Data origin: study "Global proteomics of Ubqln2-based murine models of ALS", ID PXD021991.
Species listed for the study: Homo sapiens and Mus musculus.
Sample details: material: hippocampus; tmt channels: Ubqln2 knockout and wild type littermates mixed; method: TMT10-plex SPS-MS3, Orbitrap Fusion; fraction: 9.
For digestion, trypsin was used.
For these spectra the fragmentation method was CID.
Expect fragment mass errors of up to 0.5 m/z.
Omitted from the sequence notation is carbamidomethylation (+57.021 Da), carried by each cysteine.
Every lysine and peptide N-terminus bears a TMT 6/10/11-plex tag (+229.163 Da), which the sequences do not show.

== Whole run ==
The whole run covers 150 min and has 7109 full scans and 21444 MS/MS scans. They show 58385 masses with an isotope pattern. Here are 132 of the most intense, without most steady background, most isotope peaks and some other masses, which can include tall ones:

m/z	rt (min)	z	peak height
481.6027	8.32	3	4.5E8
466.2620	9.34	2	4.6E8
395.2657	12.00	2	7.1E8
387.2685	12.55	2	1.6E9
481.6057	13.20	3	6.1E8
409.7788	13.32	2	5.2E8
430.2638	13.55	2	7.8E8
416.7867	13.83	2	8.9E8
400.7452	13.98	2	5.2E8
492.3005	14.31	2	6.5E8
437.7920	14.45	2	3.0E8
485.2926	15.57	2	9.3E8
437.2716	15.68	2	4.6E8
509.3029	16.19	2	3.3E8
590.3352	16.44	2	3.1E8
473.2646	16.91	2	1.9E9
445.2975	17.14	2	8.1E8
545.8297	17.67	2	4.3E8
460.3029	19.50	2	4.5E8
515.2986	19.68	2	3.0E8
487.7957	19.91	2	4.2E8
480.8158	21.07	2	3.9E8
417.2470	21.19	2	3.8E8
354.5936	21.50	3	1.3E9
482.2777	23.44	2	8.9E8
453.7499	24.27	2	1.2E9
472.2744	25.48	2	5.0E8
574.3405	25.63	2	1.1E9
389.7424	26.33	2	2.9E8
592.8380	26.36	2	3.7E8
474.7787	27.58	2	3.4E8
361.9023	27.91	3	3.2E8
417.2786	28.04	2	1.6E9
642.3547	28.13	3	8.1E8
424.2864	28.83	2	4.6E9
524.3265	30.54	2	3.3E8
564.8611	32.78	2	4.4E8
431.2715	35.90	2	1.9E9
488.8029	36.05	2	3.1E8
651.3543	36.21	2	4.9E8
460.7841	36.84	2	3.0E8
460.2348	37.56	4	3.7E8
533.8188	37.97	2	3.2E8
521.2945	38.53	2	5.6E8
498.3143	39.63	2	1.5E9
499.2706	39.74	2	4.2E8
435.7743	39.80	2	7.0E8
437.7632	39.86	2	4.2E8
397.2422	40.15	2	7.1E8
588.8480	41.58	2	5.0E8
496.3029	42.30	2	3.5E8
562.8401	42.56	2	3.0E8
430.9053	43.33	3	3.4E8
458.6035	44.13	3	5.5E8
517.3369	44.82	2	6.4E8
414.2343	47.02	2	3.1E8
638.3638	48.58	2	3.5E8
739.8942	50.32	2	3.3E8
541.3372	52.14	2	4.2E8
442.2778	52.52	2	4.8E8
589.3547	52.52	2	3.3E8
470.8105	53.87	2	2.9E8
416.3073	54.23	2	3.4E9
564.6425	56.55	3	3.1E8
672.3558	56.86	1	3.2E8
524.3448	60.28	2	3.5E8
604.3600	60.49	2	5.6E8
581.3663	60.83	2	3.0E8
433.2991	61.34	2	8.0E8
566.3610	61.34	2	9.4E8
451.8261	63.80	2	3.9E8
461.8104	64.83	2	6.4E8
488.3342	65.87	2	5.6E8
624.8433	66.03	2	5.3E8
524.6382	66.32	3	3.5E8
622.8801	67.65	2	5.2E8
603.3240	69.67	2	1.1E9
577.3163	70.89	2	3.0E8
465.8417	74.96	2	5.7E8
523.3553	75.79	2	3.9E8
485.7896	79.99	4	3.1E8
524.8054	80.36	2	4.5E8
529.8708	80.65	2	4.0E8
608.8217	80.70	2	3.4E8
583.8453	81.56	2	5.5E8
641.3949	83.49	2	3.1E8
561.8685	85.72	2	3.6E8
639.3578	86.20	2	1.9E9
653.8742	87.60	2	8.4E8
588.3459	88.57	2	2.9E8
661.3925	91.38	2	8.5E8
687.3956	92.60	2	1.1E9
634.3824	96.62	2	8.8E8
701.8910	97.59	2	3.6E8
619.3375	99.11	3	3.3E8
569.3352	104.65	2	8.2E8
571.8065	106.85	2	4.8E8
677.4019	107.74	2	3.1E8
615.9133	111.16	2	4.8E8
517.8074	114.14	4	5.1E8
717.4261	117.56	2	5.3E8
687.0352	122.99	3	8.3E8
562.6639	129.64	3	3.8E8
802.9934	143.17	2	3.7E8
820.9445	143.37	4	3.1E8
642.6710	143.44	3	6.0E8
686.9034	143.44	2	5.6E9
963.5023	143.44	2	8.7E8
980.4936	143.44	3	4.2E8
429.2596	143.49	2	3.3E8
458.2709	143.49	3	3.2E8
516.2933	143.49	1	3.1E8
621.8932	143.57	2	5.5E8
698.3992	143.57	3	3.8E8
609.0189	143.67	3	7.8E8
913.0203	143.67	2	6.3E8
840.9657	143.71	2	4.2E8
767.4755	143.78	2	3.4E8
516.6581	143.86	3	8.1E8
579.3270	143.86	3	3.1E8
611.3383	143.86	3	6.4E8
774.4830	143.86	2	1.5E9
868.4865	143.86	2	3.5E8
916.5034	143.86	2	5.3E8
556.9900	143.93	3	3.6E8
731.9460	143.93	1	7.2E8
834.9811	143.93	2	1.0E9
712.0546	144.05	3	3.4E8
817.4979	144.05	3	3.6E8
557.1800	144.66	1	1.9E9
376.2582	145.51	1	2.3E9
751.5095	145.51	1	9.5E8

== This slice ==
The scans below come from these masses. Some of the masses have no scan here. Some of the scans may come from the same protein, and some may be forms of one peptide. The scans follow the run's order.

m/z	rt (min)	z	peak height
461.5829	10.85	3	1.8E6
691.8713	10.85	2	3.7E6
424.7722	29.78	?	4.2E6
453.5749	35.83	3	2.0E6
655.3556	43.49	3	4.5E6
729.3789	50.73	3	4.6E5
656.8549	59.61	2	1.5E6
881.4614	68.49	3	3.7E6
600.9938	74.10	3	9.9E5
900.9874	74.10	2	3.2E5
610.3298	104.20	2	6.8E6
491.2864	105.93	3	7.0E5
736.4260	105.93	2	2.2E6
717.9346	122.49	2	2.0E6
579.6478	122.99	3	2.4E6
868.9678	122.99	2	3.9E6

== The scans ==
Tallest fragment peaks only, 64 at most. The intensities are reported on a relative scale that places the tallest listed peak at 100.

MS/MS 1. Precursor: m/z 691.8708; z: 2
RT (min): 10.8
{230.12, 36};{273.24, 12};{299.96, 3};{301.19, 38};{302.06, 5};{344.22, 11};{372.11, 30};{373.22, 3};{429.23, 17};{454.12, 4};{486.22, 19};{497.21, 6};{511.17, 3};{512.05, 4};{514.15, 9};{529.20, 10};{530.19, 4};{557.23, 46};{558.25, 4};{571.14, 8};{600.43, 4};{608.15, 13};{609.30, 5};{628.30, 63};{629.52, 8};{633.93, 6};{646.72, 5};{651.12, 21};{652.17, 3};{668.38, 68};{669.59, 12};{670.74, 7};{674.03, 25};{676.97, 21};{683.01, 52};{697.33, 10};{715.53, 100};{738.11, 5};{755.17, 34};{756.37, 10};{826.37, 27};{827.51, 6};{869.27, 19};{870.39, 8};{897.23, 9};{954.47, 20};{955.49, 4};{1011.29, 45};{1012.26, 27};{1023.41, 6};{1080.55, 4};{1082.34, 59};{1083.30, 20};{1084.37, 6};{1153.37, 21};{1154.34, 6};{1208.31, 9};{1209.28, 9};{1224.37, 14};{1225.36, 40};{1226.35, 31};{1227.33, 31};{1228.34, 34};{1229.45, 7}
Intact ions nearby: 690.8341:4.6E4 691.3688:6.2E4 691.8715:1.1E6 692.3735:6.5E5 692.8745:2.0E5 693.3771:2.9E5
First choice: AAGGAASPGPGGGAR
Estimated confidence: 0.99
Could also be: nothing close
Source protein: OTU domain-containing protein 7A (Otud7a, Q8R554)
Peak assignments: 273.24 is a1, 301.19 is b1, 344.22 is a2, 372.11 is b2, 373.22 is b2 isotope, 429.23 is b3, 486.22 is b4, 514.15 is y6, 529.20 is a5, 557.23 is b5, 558.25 is b5 isotope, 571.14 is y7, 600.43 is a6, 628.30 is b6, 668.38 is y8, 683.01 is precursor-H2O 2+, 697.33 is b7-H2O, 715.53 is b7, 755.17 is y9, 756.37 is y9 isotope, 826.37 is y10, 827.51 is y10 isotope, 869.27 is b9, 870.39 is b9 isotope, 897.23 is y11, 954.47 is y12, 955.49 is y12 isotope, 1011.29 is y13, 1012.26 is y13 isotope, 1023.41 is b11, 1080.55 is b12, 1082.34 is y14, 1083.30 is y14 isotope

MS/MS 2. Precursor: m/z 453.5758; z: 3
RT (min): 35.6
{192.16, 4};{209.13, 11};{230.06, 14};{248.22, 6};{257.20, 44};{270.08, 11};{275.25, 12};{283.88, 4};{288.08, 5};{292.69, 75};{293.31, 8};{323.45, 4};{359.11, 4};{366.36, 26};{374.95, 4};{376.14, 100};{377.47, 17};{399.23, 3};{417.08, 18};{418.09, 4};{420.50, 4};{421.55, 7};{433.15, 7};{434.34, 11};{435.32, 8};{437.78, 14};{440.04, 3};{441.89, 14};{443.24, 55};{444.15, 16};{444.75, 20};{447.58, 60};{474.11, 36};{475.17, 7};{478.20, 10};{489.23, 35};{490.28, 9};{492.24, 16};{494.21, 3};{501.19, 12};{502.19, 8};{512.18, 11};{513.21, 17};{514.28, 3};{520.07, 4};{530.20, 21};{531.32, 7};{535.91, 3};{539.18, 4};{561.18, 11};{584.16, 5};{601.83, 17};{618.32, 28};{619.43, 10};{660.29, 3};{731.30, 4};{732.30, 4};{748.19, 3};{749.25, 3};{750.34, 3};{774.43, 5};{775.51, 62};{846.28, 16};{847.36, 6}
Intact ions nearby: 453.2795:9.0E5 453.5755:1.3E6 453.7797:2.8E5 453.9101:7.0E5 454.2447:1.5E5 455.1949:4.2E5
First choice: EDWDAHK
Estimated confidence: 0.98
Could also be: nothing close
Source protein: Apical junction component 1 homolog (Ajm1, A2AJA9)
Peak assignments: 257.20 is y2 2+, 292.69 is y3 2+, 376.14 is y1, 434.34 is y5-H2O 2+, 443.24 is y5 2+, 447.58 is precursor-H2O 3+, 474.11 is b2, 475.17 is b2 isotope, 492.24 is b6 2+, 501.19 is y6 2+, 513.21 is y2, 514.28 is y2 isotope, 660.29 is b3, 846.28 is b5, 847.36 is b5 isotope

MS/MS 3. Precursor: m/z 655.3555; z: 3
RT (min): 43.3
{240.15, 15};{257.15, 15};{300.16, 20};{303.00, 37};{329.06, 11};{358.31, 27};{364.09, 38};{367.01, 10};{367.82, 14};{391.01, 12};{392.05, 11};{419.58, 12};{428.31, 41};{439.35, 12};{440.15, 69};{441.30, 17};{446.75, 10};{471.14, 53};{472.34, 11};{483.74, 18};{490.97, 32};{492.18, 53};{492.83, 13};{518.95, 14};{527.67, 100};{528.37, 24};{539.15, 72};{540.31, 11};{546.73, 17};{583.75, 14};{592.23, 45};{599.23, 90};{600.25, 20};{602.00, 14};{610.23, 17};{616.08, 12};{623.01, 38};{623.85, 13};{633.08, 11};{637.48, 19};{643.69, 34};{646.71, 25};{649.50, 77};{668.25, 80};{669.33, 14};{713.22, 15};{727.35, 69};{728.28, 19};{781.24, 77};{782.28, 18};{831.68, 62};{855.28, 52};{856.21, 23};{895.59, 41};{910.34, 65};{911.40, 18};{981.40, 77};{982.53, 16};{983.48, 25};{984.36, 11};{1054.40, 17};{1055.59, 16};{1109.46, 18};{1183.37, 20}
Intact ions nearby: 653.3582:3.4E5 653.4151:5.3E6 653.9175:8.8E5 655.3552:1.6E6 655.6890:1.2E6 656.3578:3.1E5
First choice: QLQQQQAELEVHQR
Estimated confidence: 0.99
Could also be: nothing close
Source protein: Aryl hydrocarbon receptor nuclear translocator 2 (Arnt2, Q61324)
Peak assignments: 303.00 is y2, 440.15 is y3, 441.30 is y3 isotope, 446.75 is y7-H2O 2+, 471.14 is b2, 472.34 is b2 isotope, 490.97 is y8 2+, 527.67 is b7 2+, 539.15 is y4, 540.31 is y4 isotope, 592.23 is b8 2+, 599.23 is b3, 600.25 is b3 isotope, 610.23 is y10-H2O 2+, 649.50 is precursor-H2O 3+, 668.25 is y5, 669.33 is y5 isotope, 713.22 is b10 2+, 727.35 is b4, 728.28 is b4 isotope, 781.24 is y6, 782.28 is y6 isotope, 831.68 is b12 2+, 855.28 is b5, 856.21 is b5 isotope, 895.59 is b13 2+, 910.34 is y7, 911.40 is y7 isotope, 981.40 is y8, 982.53 is y8 isotope, 983.48 is b6, 984.36 is b6 isotope, 1054.40 is b7, 1109.46 is y9, 1183.37 is b8

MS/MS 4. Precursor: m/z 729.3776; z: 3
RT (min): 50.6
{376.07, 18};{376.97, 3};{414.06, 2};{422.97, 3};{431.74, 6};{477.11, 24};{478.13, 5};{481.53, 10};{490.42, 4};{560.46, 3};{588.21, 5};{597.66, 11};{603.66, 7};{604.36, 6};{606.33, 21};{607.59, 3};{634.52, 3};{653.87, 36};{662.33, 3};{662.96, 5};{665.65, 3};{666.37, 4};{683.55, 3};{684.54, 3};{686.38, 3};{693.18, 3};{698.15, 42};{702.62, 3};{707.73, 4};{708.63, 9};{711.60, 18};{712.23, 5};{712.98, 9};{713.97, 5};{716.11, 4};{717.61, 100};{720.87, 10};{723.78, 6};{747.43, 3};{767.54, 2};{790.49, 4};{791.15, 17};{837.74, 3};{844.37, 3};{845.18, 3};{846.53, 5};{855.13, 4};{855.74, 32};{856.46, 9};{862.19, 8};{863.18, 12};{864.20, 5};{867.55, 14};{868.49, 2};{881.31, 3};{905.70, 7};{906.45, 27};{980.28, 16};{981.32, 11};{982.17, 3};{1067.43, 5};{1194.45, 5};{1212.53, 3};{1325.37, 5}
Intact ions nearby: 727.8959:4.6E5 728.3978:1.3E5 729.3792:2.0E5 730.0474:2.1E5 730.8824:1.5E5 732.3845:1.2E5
First choice: STDSSSSVSGSLQQETK
Estimated confidence: 0.99
Could also be: nothing close
Source protein: Caspase activity and apoptosis inhibitor 1 (Caap1, Q8VDY9)
Peak assignments: 376.07 is y1, 376.97 is y1 isotope, 477.11 is y2, 478.13 is y2 isotope, 481.53 is b8-H2O 2+, 588.21 is y3-H2O, 597.66 is b11-H2O 2+ or b11-NH3 2+, 603.66 is y9 2+, 606.33 is b11 2+ or y3, 717.61 is b13-H2O 2+, 791.15 is b14 2+, 844.37 is y5-H2O, 855.74 is b15 2+, 862.19 is y5, 863.18 is b7-H2O, 864.20 is b7-H2O isotope, 881.31 is b7, 980.28 is b8, 981.32 is b8 isotope, 1067.43 is b9

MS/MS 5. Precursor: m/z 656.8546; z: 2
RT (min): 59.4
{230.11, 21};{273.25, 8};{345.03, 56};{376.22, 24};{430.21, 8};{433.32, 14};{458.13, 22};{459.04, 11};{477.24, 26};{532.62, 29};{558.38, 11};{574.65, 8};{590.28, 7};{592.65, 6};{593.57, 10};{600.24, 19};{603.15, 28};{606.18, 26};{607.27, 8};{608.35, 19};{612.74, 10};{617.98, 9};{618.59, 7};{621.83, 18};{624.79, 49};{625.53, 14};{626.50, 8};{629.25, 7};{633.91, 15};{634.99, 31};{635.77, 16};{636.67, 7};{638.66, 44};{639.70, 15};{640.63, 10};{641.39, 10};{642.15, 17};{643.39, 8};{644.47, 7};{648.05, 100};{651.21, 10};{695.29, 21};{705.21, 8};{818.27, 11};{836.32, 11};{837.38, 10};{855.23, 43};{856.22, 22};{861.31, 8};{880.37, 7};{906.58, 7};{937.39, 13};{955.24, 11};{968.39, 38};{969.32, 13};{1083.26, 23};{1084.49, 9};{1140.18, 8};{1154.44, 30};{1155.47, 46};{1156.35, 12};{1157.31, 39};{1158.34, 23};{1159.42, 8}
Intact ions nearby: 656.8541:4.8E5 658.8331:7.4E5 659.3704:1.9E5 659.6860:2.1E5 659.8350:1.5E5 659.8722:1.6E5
First choice: DICSMTK
Estimated confidence: 0.99
Could also be: nothing close
Source protein: Protein Aster-B (Gramd1b, Q80TI0)
Peak assignments: 345.03 is b1, 376.22 is y1, 430.21 is a2, 458.13 is b2, 477.24 is y2, 600.24 is b3-H2O, 608.35 is y3, 648.05 is precursor-H2O 2+, 695.29 is y4, 705.21 is b4, 818.27 is b5-H2O, 836.32 is b5, 855.23 is y5, 856.22 is y5 isotope, 937.39 is b6, 968.39 is y6, 969.32 is y6 isotope

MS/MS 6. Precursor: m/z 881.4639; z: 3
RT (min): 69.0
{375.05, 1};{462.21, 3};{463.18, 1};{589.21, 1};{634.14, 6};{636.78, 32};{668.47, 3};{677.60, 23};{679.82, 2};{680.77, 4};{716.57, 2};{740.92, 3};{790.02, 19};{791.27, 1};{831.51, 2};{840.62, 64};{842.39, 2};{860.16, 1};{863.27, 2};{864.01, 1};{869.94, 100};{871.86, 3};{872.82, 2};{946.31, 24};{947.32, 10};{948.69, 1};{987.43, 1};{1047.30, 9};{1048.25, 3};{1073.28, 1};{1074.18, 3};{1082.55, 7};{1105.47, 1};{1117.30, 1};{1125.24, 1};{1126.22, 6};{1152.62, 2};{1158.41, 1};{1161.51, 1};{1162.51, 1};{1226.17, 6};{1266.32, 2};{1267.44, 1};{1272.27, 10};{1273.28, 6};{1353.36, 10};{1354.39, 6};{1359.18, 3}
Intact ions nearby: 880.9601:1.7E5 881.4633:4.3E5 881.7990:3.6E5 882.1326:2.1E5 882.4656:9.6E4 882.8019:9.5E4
First choice: unknown

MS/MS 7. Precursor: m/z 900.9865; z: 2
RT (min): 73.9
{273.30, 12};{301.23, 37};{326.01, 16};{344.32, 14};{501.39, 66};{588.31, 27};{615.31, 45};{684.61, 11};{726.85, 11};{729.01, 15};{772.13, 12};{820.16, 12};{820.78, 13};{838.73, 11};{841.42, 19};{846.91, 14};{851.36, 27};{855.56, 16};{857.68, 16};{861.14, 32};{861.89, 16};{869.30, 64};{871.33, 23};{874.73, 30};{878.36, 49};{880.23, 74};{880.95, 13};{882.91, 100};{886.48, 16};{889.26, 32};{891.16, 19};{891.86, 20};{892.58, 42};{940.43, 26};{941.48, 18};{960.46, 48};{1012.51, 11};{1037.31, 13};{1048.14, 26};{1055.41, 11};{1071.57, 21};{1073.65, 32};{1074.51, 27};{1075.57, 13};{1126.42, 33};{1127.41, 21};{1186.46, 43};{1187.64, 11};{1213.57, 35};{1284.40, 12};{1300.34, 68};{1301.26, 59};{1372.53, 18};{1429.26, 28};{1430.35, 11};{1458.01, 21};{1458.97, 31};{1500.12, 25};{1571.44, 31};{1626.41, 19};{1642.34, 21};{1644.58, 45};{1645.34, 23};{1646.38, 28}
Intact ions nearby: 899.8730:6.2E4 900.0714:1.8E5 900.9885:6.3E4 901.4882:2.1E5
First choice: AAESSGEVLINASPAR
Estimated confidence: 0.99
Could also be: nothing close
Source protein: IQ motif and SEC7 domain-containing protein 3 (Iqsec3, Q3UHJ6)
Peak assignments: 273.30 is a1, 301.23 is b1, 344.32 is a2, 501.39 is y5 or b3, 588.31 is b4, 615.31 is y6, 841.42 is y8, 861.14 is b7, 891.86 is precursor-H2O 2+, 940.43 is y9, 941.48 is y9 isotope, 960.46 is b8, 1055.41 is b9-H2O, 1073.65 is b9, 1074.51 is b9 isotope, 1126.42 is y11, 1127.41 is y11 isotope, 1186.46 is b10, 1187.64 is b10 isotope, 1213.57 is y12, 1300.34 is y13 or b11, 1458.97 is b13

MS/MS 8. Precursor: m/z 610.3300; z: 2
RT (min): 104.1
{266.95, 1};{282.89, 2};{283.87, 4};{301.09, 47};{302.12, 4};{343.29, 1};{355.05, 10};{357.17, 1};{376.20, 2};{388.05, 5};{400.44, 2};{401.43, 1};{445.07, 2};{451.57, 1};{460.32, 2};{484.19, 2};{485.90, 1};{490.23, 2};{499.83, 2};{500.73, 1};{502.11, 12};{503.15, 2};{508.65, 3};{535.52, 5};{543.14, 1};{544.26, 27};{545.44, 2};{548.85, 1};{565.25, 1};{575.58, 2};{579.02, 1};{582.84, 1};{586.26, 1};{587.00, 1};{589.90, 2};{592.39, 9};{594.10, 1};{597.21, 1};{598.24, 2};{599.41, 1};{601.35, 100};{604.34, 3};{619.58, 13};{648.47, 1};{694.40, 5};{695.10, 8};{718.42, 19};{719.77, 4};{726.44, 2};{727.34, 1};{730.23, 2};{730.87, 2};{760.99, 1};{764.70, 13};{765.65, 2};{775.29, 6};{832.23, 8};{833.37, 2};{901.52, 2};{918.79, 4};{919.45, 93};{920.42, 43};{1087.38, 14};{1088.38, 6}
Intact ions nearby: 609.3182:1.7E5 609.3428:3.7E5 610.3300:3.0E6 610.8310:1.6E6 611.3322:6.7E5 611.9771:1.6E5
First choice: LFEVGGSPAN
Estimated confidence: 0.99
Could also be: nothing close
Source protein: Protein phosphatase 3 catalytic subunit alpha (Ppp3ca, P63328) (or a close relative)
Peak assignments: 301.09 is y3, 388.05 is y4, 445.07 is y5, 484.19 is y6-H2O, 502.11 is y6, 503.15 is y6 isotope, 619.58 is b3, 718.42 is b4, 730.23 is y8, 775.29 is b5, 832.23 is b6, 833.37 is b6 isotope, 919.45 is b7, 920.42 is b7 isotope, 1087.38 is b9, 1088.38 is b9 isotope

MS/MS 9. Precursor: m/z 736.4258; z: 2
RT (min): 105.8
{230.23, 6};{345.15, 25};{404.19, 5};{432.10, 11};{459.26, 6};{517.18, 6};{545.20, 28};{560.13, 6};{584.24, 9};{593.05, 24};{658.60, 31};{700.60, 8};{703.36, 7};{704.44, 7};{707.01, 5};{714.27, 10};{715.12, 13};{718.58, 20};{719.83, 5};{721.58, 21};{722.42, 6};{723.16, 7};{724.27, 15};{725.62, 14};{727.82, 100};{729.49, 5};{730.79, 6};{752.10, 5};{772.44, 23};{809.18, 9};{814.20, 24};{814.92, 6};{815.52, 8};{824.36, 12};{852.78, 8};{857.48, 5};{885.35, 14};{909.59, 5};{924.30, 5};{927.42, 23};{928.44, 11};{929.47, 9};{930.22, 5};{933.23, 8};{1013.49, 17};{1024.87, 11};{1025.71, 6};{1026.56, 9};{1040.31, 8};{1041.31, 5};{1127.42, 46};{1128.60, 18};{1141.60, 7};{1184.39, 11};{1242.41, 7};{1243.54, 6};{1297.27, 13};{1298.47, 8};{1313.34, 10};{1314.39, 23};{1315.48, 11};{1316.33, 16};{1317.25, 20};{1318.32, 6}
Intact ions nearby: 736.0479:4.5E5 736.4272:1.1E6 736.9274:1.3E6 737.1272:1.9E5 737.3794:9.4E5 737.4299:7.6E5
First choice: DSLINLQNGIR
Estimated confidence: 0.99
Could also be: nothing close
Source protein: Protein Aster-B (Gramd1b, Q80TI0)
Peak assignments: 345.15 is y3 or b1, 404.19 is a2, 432.10 is b2, 459.26 is y4, 517.18 is a3, 545.20 is b3, 658.60 is b4, 772.44 is b5, 814.20 is y7, 857.48 is a6, 885.35 is b6, 927.42 is y8, 928.44 is y8 isotope, 1013.49 is b7, 1040.31 is y9, 1041.31 is y9 isotope, 1127.42 is y10, 1128.60 is y10 isotope, 1184.39 is b9

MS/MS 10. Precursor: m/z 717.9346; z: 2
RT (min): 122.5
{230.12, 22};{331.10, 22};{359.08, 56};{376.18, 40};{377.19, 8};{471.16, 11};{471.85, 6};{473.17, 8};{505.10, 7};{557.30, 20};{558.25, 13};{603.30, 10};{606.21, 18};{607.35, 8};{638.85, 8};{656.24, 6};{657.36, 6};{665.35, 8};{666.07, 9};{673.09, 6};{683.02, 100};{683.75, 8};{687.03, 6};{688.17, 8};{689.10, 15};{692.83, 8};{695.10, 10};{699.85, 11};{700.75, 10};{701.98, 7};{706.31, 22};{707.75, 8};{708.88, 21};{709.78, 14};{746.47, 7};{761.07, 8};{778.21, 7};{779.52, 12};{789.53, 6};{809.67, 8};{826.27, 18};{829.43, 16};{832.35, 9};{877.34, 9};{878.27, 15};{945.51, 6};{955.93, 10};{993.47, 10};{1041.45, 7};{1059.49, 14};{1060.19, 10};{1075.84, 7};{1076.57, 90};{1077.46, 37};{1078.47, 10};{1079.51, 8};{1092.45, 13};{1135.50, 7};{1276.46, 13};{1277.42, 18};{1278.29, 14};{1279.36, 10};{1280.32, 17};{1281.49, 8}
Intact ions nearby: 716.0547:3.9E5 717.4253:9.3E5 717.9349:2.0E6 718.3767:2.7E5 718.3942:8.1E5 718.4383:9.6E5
First choice: EPFLLTEK
Estimated confidence: 0.90
Could also be: nothing close
Source protein: 1-phosphatidylinositol 3-phosphate 5-kinase (Pikfyve, Q9Z1T6)
Peak assignments: 331.10 is a1, 359.08 is b1, 376.18 is y1, 377.19 is y1 isotope, 505.10 is y2, 603.30 is b3, 606.21 is y3, 607.35 is y3 isotope, 708.88 is precursor-H2O 2+, 829.43 is b5, 832.35 is y5, 1041.45 is b7-H2O, 1059.49 is b7, 1076.57 is y7, 1077.46 is y7 isotope

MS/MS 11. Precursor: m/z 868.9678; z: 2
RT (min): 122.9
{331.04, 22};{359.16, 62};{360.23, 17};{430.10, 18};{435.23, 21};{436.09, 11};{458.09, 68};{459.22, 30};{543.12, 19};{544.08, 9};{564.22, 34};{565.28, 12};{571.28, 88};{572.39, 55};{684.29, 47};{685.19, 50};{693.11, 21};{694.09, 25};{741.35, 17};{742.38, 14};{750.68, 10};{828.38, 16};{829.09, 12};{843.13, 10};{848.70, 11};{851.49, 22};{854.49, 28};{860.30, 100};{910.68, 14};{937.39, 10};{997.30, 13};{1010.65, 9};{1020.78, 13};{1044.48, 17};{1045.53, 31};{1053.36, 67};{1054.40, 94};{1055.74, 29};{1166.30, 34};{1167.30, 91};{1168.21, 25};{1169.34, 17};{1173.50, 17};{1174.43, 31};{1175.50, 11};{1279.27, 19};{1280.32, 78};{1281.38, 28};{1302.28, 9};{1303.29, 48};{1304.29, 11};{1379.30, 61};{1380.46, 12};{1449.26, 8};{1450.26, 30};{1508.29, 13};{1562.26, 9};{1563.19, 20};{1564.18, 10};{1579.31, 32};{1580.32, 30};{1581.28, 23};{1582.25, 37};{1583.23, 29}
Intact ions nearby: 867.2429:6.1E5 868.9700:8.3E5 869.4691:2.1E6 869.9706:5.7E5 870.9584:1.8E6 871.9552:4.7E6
First choice: EVILGSSEEEFIR
Estimated confidence: 0.99
Could also be: nothing close
Source protein: 1-phosphatidylinositol 3-phosphate 5-kinase (Pikfyve, Q9Z1T6)
Peak assignments: 331.04 is a1, 359.16 is b1, 360.23 is b1 isotope, 430.10 is a2, 435.23 is y3, 458.09 is b2, 543.12 is a3, 564.22 is y4, 565.28 is y4 isotope, 571.28 is b3, 684.29 is b4, 693.11 is y5, 741.35 is b5, 828.38 is b6, 860.30 is precursor-H2O 2+, 1044.48 is b8, 1053.36 is y9, 1166.30 is y10, 1173.50 is b9

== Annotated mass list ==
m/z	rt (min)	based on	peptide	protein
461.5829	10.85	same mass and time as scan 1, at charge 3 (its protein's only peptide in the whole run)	AAGGAASPGPGGGAR	Otud7a (rests on one peptide)
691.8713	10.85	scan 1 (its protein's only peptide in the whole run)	AAGGAASPGPGGGAR	Otud7a (rests on one peptide)
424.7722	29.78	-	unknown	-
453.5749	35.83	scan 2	EDWDAHK	Ajm1
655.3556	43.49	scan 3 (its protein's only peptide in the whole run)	QLQQQQAELEVHQR	Arnt2 (rests on one peptide)
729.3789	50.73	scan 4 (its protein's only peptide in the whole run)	STDSSSSVSGSLQQETK	Caap1 (rests on one peptide)
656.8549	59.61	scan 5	DICSMTK	Gramd1b
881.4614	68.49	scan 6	unknown	-
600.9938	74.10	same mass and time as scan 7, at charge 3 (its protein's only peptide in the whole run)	AAESSGEVLINASPAR	Iqsec3 (rests on one peptide)
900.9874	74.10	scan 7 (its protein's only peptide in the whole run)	AAESSGEVLINASPAR	Iqsec3 (rests on one peptide)
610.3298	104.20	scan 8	LFEVGGSPAN	Ppp3ca (or a close relative)
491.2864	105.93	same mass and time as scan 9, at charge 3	DSLINLQNGIR	Gramd1b
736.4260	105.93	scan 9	DSLINLQNGIR	Gramd1b
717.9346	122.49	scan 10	EPFLLTEK	Pikfyve
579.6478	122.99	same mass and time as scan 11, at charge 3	EVILGSSEEEFIR	Pikfyve
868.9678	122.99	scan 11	EVILGSSEEEFIR	Pikfyve

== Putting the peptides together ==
- Scans 5 and 9: 2 peptides of Protein Aster-B (Gramd1b, Q80TI0). These scans cover residues 155-161 and 712-722 of its 738 residues.
- Scans 10 and 11: 2 peptides of 1-phosphatidylinositol 3-phosphate 5-kinase (Pikfyve, Q9Z1T6). These scans cover residues 1063-1070 and 1834-1846 of its 2097 residues.